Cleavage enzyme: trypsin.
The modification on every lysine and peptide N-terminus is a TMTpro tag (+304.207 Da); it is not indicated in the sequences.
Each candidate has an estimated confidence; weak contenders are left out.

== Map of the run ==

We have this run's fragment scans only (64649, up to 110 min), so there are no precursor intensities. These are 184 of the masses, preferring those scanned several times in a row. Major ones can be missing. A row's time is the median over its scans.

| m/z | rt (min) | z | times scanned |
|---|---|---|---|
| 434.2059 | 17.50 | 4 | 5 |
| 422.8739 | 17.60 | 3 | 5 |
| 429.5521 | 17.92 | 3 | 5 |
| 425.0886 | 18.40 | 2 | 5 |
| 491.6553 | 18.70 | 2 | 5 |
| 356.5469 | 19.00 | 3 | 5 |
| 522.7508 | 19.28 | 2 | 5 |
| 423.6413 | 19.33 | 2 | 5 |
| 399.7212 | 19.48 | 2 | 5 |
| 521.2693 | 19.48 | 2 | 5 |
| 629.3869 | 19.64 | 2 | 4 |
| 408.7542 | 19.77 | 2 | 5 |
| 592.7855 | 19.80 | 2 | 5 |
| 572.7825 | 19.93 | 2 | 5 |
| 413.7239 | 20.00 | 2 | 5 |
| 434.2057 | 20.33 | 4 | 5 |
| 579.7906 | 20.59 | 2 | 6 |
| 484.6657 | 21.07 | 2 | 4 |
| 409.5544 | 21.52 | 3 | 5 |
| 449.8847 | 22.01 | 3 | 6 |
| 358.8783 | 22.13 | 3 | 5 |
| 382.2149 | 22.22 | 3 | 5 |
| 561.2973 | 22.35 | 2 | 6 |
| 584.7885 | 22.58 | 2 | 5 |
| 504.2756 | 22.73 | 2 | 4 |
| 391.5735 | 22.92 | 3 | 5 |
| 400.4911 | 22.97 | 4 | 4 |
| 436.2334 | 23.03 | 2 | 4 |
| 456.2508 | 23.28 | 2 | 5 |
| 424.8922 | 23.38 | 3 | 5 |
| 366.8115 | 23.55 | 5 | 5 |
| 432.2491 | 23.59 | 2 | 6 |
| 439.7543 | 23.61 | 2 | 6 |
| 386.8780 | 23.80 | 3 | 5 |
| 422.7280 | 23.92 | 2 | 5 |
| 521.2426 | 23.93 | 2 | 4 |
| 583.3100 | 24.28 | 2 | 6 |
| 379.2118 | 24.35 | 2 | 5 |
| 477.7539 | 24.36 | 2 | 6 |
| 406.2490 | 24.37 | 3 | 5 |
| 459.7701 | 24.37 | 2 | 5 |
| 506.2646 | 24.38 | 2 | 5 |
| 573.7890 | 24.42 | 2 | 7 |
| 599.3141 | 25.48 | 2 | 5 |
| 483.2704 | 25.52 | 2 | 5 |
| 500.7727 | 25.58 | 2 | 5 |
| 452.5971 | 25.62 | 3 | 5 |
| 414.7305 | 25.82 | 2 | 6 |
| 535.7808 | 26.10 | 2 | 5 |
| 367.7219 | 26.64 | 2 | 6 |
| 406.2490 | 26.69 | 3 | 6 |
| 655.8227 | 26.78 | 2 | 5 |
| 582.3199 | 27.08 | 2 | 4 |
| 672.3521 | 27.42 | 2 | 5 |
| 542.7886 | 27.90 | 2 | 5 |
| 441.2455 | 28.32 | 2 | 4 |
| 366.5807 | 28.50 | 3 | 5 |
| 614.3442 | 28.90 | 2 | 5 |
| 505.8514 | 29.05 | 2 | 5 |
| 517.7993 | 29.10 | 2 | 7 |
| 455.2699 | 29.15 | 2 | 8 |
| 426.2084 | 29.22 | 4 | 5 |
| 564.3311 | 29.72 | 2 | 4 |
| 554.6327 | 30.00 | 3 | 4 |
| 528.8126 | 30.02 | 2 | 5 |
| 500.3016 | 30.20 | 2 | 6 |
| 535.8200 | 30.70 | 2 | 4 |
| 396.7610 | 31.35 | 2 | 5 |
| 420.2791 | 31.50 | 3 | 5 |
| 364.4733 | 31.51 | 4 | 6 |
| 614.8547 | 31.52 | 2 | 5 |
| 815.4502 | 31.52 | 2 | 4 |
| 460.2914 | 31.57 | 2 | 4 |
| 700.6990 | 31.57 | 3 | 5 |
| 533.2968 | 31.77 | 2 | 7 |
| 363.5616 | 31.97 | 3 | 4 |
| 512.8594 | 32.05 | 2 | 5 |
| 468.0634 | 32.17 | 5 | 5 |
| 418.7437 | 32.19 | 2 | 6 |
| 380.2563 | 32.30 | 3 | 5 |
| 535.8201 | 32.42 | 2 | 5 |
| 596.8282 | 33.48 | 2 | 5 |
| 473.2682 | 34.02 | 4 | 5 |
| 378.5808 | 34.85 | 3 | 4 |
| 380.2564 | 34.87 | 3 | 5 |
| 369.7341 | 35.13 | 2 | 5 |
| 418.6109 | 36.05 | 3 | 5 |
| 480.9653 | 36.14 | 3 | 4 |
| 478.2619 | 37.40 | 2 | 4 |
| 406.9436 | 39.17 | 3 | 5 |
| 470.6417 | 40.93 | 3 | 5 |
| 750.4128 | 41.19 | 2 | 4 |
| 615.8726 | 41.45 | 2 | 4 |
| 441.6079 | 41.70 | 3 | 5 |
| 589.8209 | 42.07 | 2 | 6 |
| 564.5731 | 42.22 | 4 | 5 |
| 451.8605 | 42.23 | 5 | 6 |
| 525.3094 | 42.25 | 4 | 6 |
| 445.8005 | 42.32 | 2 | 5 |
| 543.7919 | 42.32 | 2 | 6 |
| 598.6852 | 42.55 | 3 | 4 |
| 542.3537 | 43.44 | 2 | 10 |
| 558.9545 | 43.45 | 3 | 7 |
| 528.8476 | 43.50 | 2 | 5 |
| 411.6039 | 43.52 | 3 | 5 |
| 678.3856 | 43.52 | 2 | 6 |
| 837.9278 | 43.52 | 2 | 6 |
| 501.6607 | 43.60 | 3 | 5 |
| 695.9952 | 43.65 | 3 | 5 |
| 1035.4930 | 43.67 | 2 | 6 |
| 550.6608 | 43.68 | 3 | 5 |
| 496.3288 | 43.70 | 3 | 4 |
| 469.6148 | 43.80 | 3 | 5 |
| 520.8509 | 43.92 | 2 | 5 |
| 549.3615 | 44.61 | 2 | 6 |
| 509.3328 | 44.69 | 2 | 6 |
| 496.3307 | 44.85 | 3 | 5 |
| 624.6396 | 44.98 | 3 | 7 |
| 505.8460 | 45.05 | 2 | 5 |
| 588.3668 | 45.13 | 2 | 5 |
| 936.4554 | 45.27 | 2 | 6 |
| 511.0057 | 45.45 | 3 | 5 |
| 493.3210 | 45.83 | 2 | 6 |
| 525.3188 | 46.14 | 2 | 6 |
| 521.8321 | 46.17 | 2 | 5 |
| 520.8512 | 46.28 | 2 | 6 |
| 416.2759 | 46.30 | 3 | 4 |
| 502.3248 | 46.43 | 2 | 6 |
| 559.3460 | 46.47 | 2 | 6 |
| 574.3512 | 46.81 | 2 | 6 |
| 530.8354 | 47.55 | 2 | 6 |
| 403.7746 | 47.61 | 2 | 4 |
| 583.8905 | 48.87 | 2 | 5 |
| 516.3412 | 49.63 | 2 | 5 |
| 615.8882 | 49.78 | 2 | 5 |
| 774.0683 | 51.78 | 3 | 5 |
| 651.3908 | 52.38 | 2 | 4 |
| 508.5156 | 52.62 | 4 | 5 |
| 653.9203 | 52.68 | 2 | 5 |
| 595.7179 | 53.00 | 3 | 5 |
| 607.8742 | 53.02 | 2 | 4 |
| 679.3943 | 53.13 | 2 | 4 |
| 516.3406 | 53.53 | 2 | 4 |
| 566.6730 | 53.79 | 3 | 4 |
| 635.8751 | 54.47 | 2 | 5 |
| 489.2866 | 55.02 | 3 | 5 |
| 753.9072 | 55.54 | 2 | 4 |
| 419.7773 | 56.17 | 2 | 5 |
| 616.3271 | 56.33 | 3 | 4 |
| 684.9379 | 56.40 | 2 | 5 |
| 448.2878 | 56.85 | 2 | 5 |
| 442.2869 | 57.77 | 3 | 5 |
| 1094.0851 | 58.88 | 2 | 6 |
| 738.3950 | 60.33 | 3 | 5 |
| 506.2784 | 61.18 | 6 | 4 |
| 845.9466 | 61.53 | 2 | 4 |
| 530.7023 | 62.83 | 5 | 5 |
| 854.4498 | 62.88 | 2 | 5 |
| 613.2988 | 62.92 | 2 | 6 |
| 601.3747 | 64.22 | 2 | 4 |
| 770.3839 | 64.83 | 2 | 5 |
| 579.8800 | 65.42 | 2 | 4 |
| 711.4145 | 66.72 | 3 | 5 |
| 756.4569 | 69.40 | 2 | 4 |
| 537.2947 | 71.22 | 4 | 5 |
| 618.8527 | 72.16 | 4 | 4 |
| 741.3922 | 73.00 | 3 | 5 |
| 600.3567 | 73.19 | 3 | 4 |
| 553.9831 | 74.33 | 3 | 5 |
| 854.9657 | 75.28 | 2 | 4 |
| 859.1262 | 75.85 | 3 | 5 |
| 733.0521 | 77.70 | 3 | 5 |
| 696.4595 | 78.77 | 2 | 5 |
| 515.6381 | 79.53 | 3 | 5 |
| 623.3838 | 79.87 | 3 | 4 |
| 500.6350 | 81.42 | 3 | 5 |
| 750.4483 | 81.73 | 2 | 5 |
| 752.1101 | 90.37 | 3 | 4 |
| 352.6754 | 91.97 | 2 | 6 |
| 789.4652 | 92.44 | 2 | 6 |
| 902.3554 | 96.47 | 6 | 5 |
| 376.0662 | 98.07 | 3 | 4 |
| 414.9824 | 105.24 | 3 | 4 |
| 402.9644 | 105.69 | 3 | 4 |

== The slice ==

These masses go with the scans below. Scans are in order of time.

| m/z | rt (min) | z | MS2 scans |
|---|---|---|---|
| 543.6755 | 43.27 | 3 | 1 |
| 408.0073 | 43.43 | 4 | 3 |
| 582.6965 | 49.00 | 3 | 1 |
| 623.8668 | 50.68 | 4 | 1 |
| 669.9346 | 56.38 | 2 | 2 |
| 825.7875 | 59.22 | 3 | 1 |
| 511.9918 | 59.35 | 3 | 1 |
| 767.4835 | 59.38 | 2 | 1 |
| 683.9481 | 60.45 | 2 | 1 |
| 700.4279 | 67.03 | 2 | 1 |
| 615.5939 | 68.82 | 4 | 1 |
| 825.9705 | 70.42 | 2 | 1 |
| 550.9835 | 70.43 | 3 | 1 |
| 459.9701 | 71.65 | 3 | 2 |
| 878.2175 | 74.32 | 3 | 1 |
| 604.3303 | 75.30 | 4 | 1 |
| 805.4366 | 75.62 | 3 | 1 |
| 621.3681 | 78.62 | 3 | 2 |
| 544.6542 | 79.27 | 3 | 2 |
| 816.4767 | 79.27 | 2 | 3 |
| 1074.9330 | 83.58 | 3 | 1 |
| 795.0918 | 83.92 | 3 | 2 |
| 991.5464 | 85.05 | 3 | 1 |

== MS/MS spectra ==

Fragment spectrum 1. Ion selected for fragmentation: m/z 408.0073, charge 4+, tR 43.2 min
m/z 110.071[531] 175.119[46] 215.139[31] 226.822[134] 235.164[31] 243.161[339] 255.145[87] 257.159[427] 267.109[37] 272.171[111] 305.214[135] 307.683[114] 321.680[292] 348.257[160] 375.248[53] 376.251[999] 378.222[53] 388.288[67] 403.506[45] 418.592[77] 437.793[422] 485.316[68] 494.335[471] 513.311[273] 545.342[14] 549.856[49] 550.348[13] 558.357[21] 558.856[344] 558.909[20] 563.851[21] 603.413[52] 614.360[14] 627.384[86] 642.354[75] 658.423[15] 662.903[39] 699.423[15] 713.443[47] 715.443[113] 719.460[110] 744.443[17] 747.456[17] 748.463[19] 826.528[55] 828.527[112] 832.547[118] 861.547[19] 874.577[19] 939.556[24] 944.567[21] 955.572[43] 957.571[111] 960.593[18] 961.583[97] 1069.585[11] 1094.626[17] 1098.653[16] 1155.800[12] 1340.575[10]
Putative peptide: AHELGLKPR
Posterior probability: 0.99
Other contenders: none in contention
Annotation:
- 110.071: imm H
- 175.119: y_1
- 255.145: y_2-NH3
- 257.159: b_2(2+)
- 267.109: int HE
- 272.171: y_2
- 305.214: tag ion
- 321.680: b_3(2+)
- 348.257: a_1
- 376.251: b_1
- 378.222: b_4(2+)
- 403.506: precursor-H2O(4+)
- 418.592: y_8(3+)
- 437.793: y_5(2+)
- 485.316: a_2
- 494.335: y_6(2+)
- 513.311: b_2
- 549.856: y_7-H2O(2+)
- 550.348: y_7-NH3(2+)
- 558.856: y_7(2+)
- 603.413: int GLK
- 614.360: a_3
- 627.384: y_8(2+)
- 642.354: b_3
- 874.577: y_5

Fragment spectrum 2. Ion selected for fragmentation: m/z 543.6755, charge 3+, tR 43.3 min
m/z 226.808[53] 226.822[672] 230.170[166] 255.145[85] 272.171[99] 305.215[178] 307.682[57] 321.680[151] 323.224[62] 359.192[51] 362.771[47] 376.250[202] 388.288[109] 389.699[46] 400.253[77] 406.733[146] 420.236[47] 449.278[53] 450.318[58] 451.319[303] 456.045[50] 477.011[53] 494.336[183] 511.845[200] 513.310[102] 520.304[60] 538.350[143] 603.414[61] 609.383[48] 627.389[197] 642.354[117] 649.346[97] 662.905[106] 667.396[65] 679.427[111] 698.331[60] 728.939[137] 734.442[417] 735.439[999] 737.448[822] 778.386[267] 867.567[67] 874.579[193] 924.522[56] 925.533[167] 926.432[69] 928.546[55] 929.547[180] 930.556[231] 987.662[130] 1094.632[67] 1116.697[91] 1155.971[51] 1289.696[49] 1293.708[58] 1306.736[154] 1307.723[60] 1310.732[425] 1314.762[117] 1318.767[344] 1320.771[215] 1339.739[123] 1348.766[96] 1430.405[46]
Same neutral mass as scan 1, at another charge and at about the same time. The peaks in common include scan 1's b_1, b_2, b_3, b_3(2+), y_2, y_5, y_6(2+) and y_8(2+).
Putative peptide: AHELGLKPR
Posterior probability: 0.99
Other contenders: none in contention
Annotation:
- 255.145: y_2-NH3
- 272.171: y_2
- 305.215: tag ion
- 321.680: b_3(2+)
- 376.250: b_1
- 406.733: b_5(2+)
- 494.336: y_6(2+)
- 513.310: b_2
- 627.389: y_8(2+)
- 642.354: b_3
- 679.427: b_7(2+)
- 874.579: y_5
- 925.533: b_6
- 987.662: y_6
- 1116.697: y_7

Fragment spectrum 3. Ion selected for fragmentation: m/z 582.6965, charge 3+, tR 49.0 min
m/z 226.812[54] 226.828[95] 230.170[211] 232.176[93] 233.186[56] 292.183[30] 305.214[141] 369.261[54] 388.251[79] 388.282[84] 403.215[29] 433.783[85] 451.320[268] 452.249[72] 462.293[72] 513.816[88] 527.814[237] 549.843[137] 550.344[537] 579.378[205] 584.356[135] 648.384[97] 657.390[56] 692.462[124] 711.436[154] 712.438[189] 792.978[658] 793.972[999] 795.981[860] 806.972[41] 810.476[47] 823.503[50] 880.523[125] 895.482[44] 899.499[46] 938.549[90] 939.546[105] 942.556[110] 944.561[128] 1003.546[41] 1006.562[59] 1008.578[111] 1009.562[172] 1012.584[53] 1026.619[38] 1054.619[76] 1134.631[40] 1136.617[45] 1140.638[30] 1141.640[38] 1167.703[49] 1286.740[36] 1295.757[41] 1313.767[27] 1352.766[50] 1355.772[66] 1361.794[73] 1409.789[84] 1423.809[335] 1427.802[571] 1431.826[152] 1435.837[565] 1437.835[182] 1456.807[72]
Putative peptide: KEGMIQK
Posterior probability: 0.99
Other contenders: none in contention
Annotation:
- 305.214: tag ion
- 369.261: b_1(2+)
- 433.783: b_2(2+)
- 451.320: y_1
- 462.293: b_3(2+)
- 527.814: b_4(2+)
- 579.378: y_2
- 584.356: b_5(2+)
- 648.384: b_6(2+)
- 692.462: y_3
- 823.503: y_4
- 880.523: y_5
- 1009.562: y_6
- 1026.619: a_4
- 1054.619: b_4
- 1167.703: b_5
- 1295.757: b_6

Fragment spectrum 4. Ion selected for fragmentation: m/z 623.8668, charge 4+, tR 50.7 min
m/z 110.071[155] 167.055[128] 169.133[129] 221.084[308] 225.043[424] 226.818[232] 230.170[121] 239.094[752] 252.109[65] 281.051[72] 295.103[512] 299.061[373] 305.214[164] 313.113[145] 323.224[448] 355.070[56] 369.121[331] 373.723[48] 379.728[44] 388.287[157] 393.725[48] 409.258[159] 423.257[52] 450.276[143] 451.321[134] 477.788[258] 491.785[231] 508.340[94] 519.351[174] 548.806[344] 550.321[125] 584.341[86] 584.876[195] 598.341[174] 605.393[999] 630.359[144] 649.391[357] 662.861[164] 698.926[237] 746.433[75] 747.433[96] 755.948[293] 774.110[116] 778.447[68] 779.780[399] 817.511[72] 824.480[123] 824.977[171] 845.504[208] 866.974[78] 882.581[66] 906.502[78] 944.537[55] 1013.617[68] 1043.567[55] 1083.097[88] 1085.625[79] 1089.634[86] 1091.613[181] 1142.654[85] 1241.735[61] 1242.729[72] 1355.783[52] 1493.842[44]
Putative peptide: PVGSTVHNVEMKPGK
Posterior probability: 0.99
Other contenders: none in contention
Annotation:
- 110.071: imm H
- 305.214: tag ion
- 451.321: y_1
- 491.785: b_7(2+)
- 508.340: y_2
- 519.351: y_4(2+)
- 548.806: b_8(2+)
- 584.876: y_5(2+)
- 598.341: b_9(2+)
- 605.393: y_3
- 649.391: y_6(2+)
- 662.861: b_10(2+)
- 698.926: y_7(2+)
- 746.433: b_5
- 747.433: y_8-NH3(2+)
- 755.948: y_8(2+)
- 817.511: a_6
- 824.480: y_9(2+)
- 824.977: y_9(2+)+i
- 845.504: b_6
- 944.537: b_12(2+)

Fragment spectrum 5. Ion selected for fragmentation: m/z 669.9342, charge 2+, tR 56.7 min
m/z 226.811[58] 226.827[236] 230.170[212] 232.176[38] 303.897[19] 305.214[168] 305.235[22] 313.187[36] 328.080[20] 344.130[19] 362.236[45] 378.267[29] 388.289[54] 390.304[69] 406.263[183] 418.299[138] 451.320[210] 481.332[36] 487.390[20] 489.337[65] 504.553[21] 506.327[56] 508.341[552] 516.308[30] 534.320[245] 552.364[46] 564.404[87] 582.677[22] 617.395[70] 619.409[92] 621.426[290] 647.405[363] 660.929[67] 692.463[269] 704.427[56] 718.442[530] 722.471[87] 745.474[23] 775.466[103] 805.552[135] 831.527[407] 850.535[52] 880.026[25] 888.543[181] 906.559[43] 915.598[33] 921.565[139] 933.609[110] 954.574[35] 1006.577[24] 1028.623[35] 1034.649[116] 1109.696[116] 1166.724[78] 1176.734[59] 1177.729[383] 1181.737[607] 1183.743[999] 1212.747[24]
Putative peptide: TQLAIGK
Posterior probability: 0.90
Other contenders: none in contention
Annotation:
- 305.214: tag ion
- 313.187: int QLA
- 378.267: a_1
- 406.263: b_1
- 451.320: y_1
- 506.327: a_2
- 508.341: y_2
- 516.308: b_2-H2O
- 534.320: b_2
- 619.409: a_3
- 621.426: y_3
- 647.405: b_3
- 660.929: precursor-H2O(2+)
- 692.463: y_4
- 718.442: b_4
- 805.552: y_5
- 831.527: b_5
- 888.543: b_6
- 933.609: y_6

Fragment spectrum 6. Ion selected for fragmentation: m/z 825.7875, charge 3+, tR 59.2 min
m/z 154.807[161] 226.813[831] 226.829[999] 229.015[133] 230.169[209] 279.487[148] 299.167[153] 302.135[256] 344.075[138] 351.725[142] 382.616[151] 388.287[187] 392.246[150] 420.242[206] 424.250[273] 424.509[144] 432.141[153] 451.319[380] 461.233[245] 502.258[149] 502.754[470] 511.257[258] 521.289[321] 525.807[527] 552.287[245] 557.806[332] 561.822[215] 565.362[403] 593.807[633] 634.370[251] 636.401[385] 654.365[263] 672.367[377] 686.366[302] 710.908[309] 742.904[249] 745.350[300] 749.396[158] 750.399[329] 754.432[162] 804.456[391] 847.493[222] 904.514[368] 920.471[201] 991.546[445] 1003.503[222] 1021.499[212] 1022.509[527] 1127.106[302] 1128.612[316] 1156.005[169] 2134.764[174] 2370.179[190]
Putative peptide: DKM(ox)DAWLSGPNANK
Posterior probability: 0.99
Other contenders: none in contention
Annotation:
- 392.246: a_1
- 420.242: b_1
- 424.250: y_5(2+)
- 451.319: y_1
- 557.806: b_4(2+)
- 565.362: y_2
- 636.401: y_3
- 672.367: y_10-H2O(2+)
- 686.366: b_6(2+)
- 742.904: b_7(2+)
- 804.456: precursor-CH4SO(3+)
- 847.493: y_5
- 904.514: y_6
- 920.471: b_11(2+)
- 991.546: y_7

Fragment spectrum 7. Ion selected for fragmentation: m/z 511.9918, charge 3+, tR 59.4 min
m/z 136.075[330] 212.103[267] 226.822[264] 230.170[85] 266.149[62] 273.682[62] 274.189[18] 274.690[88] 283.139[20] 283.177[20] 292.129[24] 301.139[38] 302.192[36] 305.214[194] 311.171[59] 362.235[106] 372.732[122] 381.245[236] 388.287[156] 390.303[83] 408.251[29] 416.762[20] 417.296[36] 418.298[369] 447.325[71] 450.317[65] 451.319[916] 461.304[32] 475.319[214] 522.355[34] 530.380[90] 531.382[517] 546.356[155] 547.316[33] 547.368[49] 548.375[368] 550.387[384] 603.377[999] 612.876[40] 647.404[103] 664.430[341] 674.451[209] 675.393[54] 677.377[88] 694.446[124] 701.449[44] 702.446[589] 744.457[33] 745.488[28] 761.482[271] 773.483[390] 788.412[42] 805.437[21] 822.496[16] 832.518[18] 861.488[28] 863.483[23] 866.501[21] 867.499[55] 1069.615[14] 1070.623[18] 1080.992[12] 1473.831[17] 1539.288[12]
Putative peptide: GIAGVAPNVK
Posterior probability: 0.99
Other contenders: none in contention
Annotation:
- 212.103: int PN
- 283.139: int APN
- 305.214: tag ion
- 311.171: int PNV
- 362.235: b_1
- 372.732: y_4-NH3(2+)
- 381.245: y_4(2+)
- 408.251: y_5-NH3(2+)
- 416.762: y_5(2+)
- 447.325: a_2
- 451.319: y_1
- 475.319: b_2
- 546.356: b_3
- 550.387: y_2
- 603.377: b_4
- 647.404: y_3-NH3
- 664.430: y_3
- 674.451: a_5
- 702.446: b_5
- 744.457: y_4-NH3
- 745.488: a_6
- 761.482: y_4
- 773.483: b_6
- 832.518: y_5

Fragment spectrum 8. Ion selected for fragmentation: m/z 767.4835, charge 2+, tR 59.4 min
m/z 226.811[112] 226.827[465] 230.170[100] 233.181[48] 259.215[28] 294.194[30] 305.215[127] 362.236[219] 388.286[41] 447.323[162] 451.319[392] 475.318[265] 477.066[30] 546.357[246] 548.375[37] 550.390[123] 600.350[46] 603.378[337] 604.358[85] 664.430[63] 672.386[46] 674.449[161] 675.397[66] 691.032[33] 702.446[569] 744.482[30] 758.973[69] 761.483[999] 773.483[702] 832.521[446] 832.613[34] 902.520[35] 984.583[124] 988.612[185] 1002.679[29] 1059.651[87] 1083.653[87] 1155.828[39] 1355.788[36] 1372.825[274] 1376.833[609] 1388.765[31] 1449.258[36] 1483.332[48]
Same neutral mass as scan 7, at another charge and at about the same time. The peaks in common include that scan's b_4, b_5, b_6, y_1, y_2, y_3, y_4 and y_5.
Putative peptide: GIAGVAPNVK
Posterior probability: 0.99
Other contenders: none in contention
Annotation:
- 305.215: tag ion
- 362.236: b_1
- 447.323: a_2
- 451.319: y_1
- 475.318: b_2
- 546.357: b_3
- 550.390: y_2
- 603.378: b_4
- 664.430: y_3
- 674.449: a_5
- 702.446: b_5
- 758.973: precursor-NH3(2+)
- 761.483: y_4
- 773.483: b_6
- 832.521: y_5
- 984.583: b_8
- 988.612: y_7
- 1059.651: y_8
- 1083.653: b_9

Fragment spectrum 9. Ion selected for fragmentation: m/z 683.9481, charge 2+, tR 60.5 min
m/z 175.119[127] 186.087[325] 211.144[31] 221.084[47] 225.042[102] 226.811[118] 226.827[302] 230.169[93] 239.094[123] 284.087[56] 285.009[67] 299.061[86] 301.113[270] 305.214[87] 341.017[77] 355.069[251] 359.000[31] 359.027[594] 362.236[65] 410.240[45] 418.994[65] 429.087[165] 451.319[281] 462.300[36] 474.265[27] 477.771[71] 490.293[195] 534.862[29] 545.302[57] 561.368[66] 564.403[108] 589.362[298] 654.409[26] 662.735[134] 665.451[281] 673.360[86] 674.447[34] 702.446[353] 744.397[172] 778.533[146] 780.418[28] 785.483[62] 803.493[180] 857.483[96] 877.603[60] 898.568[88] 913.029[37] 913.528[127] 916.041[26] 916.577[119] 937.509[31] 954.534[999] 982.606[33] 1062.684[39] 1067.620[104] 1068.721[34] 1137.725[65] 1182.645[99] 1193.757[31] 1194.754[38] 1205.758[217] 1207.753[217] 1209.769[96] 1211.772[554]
Putative peptide: GQVITLK
Posterior probability: 0.45
Other contenders: GQVITIK (confidence 0.45)
These differ only by I and L, which have the same mass.
Annotation under the best match:
- 305.214: tag ion
- 362.236: b_1
- 451.319: y_1
- 462.300: a_2
- 490.293: b_2
- 561.368: a_3
- 564.403: y_2
- 589.362: b_3
- 665.451: y_3
- 674.447: a_4
- 702.446: b_4
- 778.533: y_4
- 785.483: b_5-H2O
- 803.493: b_5
- 877.603: y_5
- 898.568: b_6-H2O
- 916.577: b_6

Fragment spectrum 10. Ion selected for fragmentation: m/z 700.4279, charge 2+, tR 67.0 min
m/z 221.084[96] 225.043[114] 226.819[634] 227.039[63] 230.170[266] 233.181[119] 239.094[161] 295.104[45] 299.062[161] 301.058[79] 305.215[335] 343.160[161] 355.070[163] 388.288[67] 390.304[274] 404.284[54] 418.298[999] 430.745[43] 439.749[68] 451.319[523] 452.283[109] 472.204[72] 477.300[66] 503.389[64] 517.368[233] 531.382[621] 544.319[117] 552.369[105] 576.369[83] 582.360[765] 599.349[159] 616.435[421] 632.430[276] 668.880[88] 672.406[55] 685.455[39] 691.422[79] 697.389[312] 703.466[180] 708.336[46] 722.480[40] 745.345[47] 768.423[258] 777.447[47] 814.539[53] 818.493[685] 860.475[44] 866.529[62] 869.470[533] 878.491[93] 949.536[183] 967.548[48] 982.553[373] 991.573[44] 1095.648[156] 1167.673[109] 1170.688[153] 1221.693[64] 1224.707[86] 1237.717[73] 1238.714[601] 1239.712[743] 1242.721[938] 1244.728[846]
Putative peptide: LITADMK
Posterior probability: 0.99
Other contenders: none in contention
Annotation:
- 305.215: tag ion
- 390.304: a_1
- 418.298: b_1
- 451.319: y_1
- 503.389: a_2
- 531.382: b_2
- 582.360: y_2
- 632.430: b_3
- 685.455: b_4-H2O
- 691.422: precursor-H2O(2+)
- 697.389: y_3
- 703.466: b_4
- 768.423: y_4
- 818.493: b_5
- 869.470: y_5
- 949.536: b_6
- 982.553: y_6

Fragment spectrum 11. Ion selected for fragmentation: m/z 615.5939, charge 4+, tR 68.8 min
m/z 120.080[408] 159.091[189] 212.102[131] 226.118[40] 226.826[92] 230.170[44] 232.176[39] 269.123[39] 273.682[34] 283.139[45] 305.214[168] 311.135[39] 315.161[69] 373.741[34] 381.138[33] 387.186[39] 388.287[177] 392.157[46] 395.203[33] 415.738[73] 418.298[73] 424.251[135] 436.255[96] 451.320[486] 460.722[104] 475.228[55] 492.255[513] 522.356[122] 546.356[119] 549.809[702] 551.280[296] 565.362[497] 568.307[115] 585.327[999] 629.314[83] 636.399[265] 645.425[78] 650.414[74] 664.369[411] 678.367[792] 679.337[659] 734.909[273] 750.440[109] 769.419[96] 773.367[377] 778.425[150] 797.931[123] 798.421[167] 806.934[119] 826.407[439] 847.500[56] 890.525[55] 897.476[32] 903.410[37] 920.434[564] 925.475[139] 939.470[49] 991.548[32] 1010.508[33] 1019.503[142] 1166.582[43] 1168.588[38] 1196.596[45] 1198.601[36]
Relative to scan 6, the neutral mass is about 15.99 Da lighter. Recurring here: scan 6's y_1, y_2, y_3, y_5, y_5(2+) and y_7. Shifted by that mass, divided by the ion's charge: scan 6's b_4(2+) to 549.809, b_6(2+) to 678.367, b_7(2+) to 734.909.
Putative peptide: DKMDAWLSGPNANK
Posterior probability: 0.99
Other contenders: none in contention
Annotation:
- 159.091: imm W
- 212.102: int PN
- 269.123: int GPN
- 283.139: int PNA
- 305.214: tag ion
- 415.738: y_5-NH3(2+)
- 424.251: y_5(2+)
- 451.320: y_1
- 549.809: b_4(2+)
- 565.362: y_2
- 585.327: b_5(2+)
- 636.399: y_3
- 678.367: b_6(2+)
- 734.909: b_7(2+)
- 750.440: y_4
- 769.419: b_8-H2O(2+)
- 778.425: b_8(2+)
- 797.931: b_9-H2O(2+)
- 798.421: b_9-NH3(2+)
- 806.934: b_9(2+)
- 847.500: y_5
- 991.548: y_7
Probable co-eluting peptide: MDQFVFGSHPYGR, charge 3, m/z 615.64; its peaks: y_3 395.203, y_4 492.255, b_2 551.280, y_5 629.314, b_3 679.337, y_7 773.367, b_4 826.407, y_8 920.434, b_5 925.475, y_9 1019.503

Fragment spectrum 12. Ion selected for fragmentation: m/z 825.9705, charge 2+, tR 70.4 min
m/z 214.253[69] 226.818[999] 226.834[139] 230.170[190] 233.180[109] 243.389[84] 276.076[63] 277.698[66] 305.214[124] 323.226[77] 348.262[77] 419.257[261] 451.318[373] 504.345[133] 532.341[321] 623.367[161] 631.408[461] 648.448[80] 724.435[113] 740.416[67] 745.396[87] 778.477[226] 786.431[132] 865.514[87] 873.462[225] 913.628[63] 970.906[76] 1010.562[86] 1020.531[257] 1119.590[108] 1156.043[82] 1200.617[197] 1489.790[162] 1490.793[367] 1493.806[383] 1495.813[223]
Putative peptide: NLVFSYGDK
Posterior probability: 0.99
Other contenders: none in contention
Annotation:
- 305.214: tag ion
- 419.257: b_1
- 451.318: y_1
- 504.345: a_2
- 532.341: b_2
- 623.367: y_3
- 631.408: b_3
- 778.477: b_4
- 786.431: y_4
- 865.514: b_5
- 873.462: y_5
- 1010.562: b_6-H2O
- 1020.531: y_6
- 1119.590: y_7
- 1200.617: b_8

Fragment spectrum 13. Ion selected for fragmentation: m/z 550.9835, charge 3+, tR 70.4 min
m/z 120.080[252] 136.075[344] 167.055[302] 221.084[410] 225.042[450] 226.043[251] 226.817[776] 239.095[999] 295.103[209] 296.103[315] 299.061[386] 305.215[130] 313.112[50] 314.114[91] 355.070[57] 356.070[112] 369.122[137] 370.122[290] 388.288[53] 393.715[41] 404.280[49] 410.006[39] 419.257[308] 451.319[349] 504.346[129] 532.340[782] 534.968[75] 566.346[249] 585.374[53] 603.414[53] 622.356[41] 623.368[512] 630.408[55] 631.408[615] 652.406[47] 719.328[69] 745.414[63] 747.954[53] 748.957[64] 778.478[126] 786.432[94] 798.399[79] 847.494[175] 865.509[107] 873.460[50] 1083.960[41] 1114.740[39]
The same neutral mass as scan 12, in a different charge state and at about the same time. The peaks in common include scan 12's b_2, b_3, b_4, b_5, y_1, y_3, y_4 and y_5.
Putative peptide: NLVFSYGDK
Posterior probability: 0.99
Other contenders: none in contention
Annotation:
- 120.080: imm F
- 136.075: imm Y
- 305.215: tag ion
- 393.715: y_4(2+)
- 419.257: b_1
- 451.319: y_1
- 504.346: a_2
- 532.340: b_2
- 566.346: y_2
- 603.414: a_3
- 623.368: y_3
- 631.408: b_3
- 778.478: b_4
- 786.432: y_4
- 847.494: b_5-H2O
- 865.509: b_5
- 873.460: y_5

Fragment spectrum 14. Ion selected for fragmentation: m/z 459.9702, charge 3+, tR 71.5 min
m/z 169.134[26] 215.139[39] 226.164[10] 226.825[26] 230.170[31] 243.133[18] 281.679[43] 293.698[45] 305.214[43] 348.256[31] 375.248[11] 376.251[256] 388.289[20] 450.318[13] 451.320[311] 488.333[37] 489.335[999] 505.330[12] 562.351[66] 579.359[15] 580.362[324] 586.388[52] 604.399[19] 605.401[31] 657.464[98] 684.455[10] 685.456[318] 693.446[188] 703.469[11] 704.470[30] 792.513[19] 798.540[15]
Putative peptide: ALPVLEK
Posterior probability: 0.99
Other contenders: none in contention
Annotation:
- 215.139: int LE-CO
- 226.164: y_1(2+)
- 243.133: int LE
- 281.679: y_2-H2O(2+)
- 305.214: tag ion
- 348.256: a_1
- 376.251: b_1
- 451.320: y_1
- 489.335: b_2
- 562.351: y_2-H2O
- 580.362: y_2
- 586.388: b_3
- 657.464: a_4
- 685.456: b_4
- 693.446: y_3
- 792.513: y_4
- 798.540: b_5

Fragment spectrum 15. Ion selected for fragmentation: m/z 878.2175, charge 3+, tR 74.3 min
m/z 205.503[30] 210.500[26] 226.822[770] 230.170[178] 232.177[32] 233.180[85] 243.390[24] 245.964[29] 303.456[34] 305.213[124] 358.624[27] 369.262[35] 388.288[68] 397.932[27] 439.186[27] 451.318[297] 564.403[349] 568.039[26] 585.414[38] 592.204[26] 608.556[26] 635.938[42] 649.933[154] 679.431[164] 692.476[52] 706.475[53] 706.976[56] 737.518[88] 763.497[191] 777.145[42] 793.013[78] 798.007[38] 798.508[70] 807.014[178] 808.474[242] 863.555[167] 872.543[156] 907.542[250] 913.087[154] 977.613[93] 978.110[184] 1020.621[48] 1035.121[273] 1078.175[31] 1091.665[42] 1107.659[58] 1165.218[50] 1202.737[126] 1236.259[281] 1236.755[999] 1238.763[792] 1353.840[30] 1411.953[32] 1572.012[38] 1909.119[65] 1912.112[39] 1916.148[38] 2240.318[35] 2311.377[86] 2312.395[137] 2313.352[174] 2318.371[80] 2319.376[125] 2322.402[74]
Putative peptide: KKELNSIVEDLK
Posterior probability: 0.99
Other contenders: none in contention
Annotation:
- 305.213: tag ion
- 369.262: b_1(2+)
- 451.318: y_1
- 564.403: y_2
- 585.414: b_2(2+)
- 649.933: b_3(2+)
- 679.431: y_3
- 706.475: b_4(2+)
- 706.976: b_4(2+)+i
- 737.518: b_1
- 763.497: b_5(2+)
- 798.007: b_6-H2O(2+)
- 798.508: b_6-NH3(2+)
- 807.014: b_6(2+)
- 808.474: y_4
- 863.555: b_7(2+)
- 872.543: precursor-NH3(3+)
- 907.542: y_5
- 913.087: b_8(2+)
- 977.613: b_9(2+)
- 978.110: b_9(2+)+i
- 1020.621: y_6
- 1035.121: b_10(2+)
- 1091.665: b_11(2+)
- 1107.659: y_7
- 1411.953: b_4

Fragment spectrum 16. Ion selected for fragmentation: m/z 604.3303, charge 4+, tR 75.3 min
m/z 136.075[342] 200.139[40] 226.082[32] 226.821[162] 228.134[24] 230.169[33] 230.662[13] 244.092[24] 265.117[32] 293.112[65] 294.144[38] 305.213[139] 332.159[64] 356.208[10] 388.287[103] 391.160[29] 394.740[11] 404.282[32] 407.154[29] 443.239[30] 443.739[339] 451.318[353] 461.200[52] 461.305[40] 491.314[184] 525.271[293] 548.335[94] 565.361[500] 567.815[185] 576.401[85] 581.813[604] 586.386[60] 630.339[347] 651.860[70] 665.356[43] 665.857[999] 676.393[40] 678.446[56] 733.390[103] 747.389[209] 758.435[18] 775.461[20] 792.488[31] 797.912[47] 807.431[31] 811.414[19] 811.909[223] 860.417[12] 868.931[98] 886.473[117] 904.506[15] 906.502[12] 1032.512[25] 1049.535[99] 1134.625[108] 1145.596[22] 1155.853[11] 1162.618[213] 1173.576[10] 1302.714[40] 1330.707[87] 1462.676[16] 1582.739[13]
Putative peptide: RYFDYIPAYENLNK
Posterior probability: 0.99
Other contenders: none in contention
Annotation:
- 136.075: imm Y
- 200.139: int NL-CO
- 226.082: int EN-H2O
- 228.134: int NL
- 244.092: int EN
- 265.117: int YE-CO
- 293.112: int YE
- 305.213: tag ion
- 332.159: int PAY
- 407.154: int YEN
- 443.739: b_4(2+)
- 451.318: y_1
- 461.200: int PAYE
- 525.271: b_5(2+)
- 548.335: y_2-NH3
- 565.361: y_2
- 581.813: b_6(2+)
- 630.339: b_7(2+)
- 665.857: b_8(2+)
- 678.446: y_3
- 747.389: b_9(2+)
- 775.461: y_4-NH3
- 792.488: y_4
- 811.909: b_10(2+)
- 860.417: b_11-NH3(2+)
- 868.931: b_11(2+)
- 886.473: b_4
- 904.506: y_5-NH3
- 1032.512: b_5-NH3
- 1049.535: b_5
- 1134.625: a_6
- 1145.596: b_6-NH3
- 1162.618: b_6
- 1302.714: a_8
- 1330.707: b_8

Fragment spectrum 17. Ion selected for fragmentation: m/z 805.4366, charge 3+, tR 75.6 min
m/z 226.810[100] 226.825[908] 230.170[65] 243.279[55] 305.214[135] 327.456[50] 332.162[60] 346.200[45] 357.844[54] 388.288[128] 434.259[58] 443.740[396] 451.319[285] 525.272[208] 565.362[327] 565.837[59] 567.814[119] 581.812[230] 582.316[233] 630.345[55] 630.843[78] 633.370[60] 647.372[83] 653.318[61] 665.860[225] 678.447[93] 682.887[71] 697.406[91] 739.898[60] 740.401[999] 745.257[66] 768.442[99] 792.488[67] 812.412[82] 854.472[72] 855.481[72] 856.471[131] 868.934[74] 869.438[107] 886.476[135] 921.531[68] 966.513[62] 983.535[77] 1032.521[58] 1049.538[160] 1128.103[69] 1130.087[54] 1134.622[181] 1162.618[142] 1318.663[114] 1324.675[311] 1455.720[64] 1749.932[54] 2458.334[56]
Same neutral mass as scan 16, at another charge and at about the same time. The peaks in common include scan 16's b_6(2+), b_7(2+), b_8(2+), b_11(2+), y_1, y_2, y_3 and y_4.
Putative peptide: RYFDYIPAYENLNK
Posterior probability: 0.99
Other contenders: none in contention
Annotation:
- 305.214: tag ion
- 332.162: int PAY
- 443.740: b_4(2+)
- 451.319: y_1
- 525.272: b_5(2+)
- 565.362: y_2
- 581.812: b_6(2+)
- 582.316: b_6(2+)+i
- 630.345: b_7(2+)
- 630.843: b_7(2+)+i
- 665.860: b_8(2+)
- 678.447: y_3
- 792.488: y_4
- 868.934: b_11(2+)
- 869.438: b_11(2+)+i
- 886.476: b_4
- 921.531: y_5
- 1049.538: b_5
- 1134.622: a_6
- 1162.618: b_6

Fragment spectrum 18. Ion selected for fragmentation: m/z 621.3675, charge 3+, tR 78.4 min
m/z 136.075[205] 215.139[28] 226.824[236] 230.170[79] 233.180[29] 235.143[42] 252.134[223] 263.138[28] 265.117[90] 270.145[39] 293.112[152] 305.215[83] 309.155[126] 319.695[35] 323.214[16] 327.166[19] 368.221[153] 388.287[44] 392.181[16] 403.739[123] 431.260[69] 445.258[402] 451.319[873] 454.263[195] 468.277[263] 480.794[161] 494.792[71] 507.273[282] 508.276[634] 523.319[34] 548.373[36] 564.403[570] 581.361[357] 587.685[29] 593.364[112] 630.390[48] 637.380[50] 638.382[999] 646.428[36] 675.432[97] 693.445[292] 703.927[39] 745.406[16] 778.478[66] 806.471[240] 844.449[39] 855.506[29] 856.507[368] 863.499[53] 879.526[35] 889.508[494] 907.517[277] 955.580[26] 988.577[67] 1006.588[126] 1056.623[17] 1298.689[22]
Putative peptide: YLGPATVYEIK
Posterior probability: 0.99
Other contenders: none in contention
Annotation:
- 136.075: imm Y
- 235.143: int VY-CO
- 252.134: int PAT-H2O
- 263.138: int VY
- 265.117: int YE-CO
- 270.145: int PAT
- 293.112: int YE
- 305.215: tag ion
- 327.166: int GPAT
- 392.181: int VYE
- 451.319: y_1
- 468.277: b_1
- 564.403: y_2
- 581.361: b_2
- 638.382: b_3
- 675.432: y_3-H2O
- 693.445: y_3
- 778.478: a_5
- 806.471: b_5
- 856.507: y_4
- 879.526: a_6
- 889.508: b_6-H2O
- 907.517: b_6
- 955.580: y_5
- 988.577: b_7-H2O
- 1006.588: b_7
- 1056.623: y_6
- 1298.689: b_9

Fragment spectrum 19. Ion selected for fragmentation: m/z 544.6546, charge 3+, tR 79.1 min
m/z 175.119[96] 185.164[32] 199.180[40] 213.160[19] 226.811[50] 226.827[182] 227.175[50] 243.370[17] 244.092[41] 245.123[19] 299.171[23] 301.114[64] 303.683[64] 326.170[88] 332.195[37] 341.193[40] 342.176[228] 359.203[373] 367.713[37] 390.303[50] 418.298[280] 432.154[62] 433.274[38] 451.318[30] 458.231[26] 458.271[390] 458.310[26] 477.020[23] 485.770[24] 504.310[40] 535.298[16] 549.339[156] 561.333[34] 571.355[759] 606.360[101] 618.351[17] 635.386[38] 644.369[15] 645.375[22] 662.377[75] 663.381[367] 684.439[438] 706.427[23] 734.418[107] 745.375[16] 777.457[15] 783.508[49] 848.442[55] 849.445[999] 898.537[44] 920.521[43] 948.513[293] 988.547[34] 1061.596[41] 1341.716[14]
Putative peptide: IMGGADVILVPSR
Posterior probability: 0.99
Other contenders: none in contention
Annotation:
- 175.119: y_1
- 185.164: int VI-CO
- 199.180: int IL-CO
- 213.160: int VI
- 227.175: int IL
- 244.092: int GAD
- 245.123: y_2-NH3
- 301.114: int GGAD
- 341.193: y_3-H2O
- 342.176: y_3-NH3
- 359.203: y_3
- 390.303: a_1
- 418.298: b_1
- 458.271: y_4
- 549.339: b_2
- 571.355: y_5
- 606.360: b_3
- 635.386: a_4
- 645.375: b_4-H2O
- 663.381: b_4
- 684.439: y_6
- 706.427: a_5
- 734.418: b_5
- 783.508: y_7
- 849.445: b_6
- 898.537: y_8
- 920.521: a_7
- 948.513: b_7
- 1061.596: b_8

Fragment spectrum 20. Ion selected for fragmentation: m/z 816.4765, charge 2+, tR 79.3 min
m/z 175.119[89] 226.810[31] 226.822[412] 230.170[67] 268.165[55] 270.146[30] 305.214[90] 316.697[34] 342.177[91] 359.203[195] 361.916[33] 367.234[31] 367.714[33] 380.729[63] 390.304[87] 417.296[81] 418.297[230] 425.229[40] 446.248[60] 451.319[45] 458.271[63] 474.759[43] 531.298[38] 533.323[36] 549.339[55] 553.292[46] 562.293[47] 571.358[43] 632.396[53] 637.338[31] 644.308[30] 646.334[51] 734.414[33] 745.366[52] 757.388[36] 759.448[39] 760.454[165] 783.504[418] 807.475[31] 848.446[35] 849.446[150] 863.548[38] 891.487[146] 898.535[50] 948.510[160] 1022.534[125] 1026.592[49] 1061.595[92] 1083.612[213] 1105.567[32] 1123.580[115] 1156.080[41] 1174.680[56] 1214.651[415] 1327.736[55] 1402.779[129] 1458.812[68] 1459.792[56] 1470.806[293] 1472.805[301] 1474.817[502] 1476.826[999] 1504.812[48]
The same neutral mass as scan 19, in a different charge state and at about the same time. Recurring here: scan 19's b_7, b_8, y_1, y_3, y_4, y_5, y_7 and y_8.
Putative peptide: IMGGADVILVPSR
Posterior probability: 0.99
Other contenders: none in contention
Annotation:
- 175.119: y_1
- 305.214: tag ion
- 342.177: y_3-NH3
- 359.203: y_3
- 390.304: a_1
- 418.297: b_1
- 458.271: y_4
- 549.339: b_2
- 571.358: y_5
- 734.414: b_5
- 783.504: y_7
- 807.475: precursor-H2O(2+)
- 849.446: b_6
- 898.535: y_8
- 948.510: b_7
- 1026.592: y_10
- 1061.595: b_8
- 1083.612: y_11
- 1174.680: b_9
- 1214.651: y_12

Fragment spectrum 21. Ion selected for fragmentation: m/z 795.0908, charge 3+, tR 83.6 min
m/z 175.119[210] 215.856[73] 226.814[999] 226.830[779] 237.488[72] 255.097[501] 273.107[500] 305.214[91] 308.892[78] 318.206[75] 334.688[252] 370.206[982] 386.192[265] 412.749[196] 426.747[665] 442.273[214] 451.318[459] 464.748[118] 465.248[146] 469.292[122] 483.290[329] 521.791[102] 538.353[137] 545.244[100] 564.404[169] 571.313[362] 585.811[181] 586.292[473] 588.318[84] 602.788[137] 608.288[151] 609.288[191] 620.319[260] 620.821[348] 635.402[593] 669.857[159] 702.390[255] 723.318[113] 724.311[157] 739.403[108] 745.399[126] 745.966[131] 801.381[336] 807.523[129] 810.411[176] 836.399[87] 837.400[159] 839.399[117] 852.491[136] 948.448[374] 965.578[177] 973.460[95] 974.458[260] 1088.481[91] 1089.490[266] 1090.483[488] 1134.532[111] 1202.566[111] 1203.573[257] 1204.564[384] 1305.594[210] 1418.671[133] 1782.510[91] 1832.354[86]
Putative peptide: HEPALLIGNWFSQPENAR
Posterior probability: 0.99
Other contenders: none in contention
Annotation:
- 175.119: y_1
- 305.214: tag ion
- 334.688: b_3(2+)
- 370.206: b_4(2+)
- 426.747: b_5(2+)
- 442.273: b_1
- 483.290: b_6(2+)
- 571.313: b_2
- 586.292: y_5
- 739.403: b_4
- 801.381: y_7
- 852.491: b_5
- 948.448: y_8
- 965.578: b_6
- 1134.532: y_9
- 1305.594: y_11
- 1418.671: y_12

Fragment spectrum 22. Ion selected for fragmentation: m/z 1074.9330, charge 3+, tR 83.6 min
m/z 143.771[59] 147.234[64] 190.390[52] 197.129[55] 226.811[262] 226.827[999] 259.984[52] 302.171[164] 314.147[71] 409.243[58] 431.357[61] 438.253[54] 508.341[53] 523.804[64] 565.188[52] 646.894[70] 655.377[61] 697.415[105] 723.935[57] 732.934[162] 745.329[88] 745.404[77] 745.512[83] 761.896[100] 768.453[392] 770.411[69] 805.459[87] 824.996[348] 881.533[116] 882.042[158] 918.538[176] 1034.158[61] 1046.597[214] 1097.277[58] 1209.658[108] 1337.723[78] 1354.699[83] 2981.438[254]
Putative peptide: LKEAQNTAALLTTFNEVDM(ox)GK
Posterior probability: 0.90
Other contenders: none in contention
Annotation:
- 314.147: int AQN
- 508.341: y_2
- 646.894: b_6(2+)
- 655.377: y_3
- 697.415: b_7(2+)
- 723.935: b_8-H2O(2+)
- 732.934: b_8(2+)
- 768.453: b_9(2+)
- 770.411: y_4
- 824.996: b_10(2+)
- 881.533: b_11(2+)
- 882.042: b_11(2+)+i

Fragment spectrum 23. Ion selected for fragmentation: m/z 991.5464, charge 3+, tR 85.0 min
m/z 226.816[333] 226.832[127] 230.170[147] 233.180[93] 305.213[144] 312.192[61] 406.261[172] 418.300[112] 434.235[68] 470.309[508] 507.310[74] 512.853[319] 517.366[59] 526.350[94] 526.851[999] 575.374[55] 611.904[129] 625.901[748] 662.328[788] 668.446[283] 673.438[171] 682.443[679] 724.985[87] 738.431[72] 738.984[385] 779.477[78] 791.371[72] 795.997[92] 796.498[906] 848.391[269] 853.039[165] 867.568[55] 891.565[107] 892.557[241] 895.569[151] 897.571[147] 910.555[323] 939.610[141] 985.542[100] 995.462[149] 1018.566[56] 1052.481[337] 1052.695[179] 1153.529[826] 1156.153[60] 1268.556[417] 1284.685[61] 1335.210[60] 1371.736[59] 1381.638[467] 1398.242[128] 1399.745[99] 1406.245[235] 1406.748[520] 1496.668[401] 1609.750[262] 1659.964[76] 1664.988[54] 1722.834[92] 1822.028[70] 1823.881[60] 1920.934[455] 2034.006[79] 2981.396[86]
Putative peptide: TTKLPTIIDIDTGFGEPMSATR
Posterior probability: 0.99
Other contenders: none in contention
Annotation:
- 305.213: tag ion
- 312.192: int LPT
- 406.261: b_1
- 434.235: y_4
- 470.309: b_3(2+)
- 507.310: b_2
- 526.851: b_4(2+)
- 575.374: b_5(2+)
- 625.901: b_6(2+)
- 662.328: y_6
- 673.438: b_7-H2O(2+)
- 682.443: b_7(2+)
- 738.984: b_8(2+)
- 791.371: y_7
- 796.498: b_9(2+)
- 848.391: y_8
- 853.039: b_10(2+)
- 910.555: b_11(2+)
- 939.610: b_3
- 985.542: precursor-H2O(3+)
- 995.462: y_9
- 1052.481: y_10
- 1052.695: b_4
- 1153.529: y_11
- 1156.153: b_16(2+)
- 1268.556: y_12
- 1381.638: y_13
- 1496.668: y_14
- 1609.750: y_15
- 1722.834: y_16
- 1823.881: y_17
- 1920.934: y_18
- 2034.006: y_19

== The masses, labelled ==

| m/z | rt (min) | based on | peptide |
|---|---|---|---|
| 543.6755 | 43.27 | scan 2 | AHELGLKPR |
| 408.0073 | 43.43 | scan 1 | AHELGLKPR |
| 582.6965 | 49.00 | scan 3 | KEGMIQK |
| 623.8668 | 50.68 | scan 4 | PVGSTVHNVEMKPGK |
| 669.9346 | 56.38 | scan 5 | TQLAIGK |
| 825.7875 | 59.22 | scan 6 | DKM(ox)DAWLSGPNANK |
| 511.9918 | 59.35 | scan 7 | GIAGVAPNVK |
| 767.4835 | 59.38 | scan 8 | GIAGVAPNVK |
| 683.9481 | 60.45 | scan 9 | GQVITLK (I or L uncertain) |
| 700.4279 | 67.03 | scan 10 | LITADMK |
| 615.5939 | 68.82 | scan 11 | DKMDAWLSGPNANK |
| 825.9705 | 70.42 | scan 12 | NLVFSYGDK |
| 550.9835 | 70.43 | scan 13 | NLVFSYGDK |
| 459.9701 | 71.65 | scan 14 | ALPVLEK |
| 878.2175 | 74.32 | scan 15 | KKELNSIVEDLK |
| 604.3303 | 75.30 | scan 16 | RYFDYIPAYENLNK |
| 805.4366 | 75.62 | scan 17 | RYFDYIPAYENLNK |
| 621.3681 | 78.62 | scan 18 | YLGPATVYEIK |
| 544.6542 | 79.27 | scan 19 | IMGGADVILVPSR |
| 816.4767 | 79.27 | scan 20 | IMGGADVILVPSR |
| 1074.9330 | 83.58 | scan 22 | LKEAQNTAALLTTFNEVDM(ox)GK |
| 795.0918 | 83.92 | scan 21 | HEPALLIGNWFSQPENAR |
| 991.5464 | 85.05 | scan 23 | TTKLPTIIDIDTGFGEPMSATR |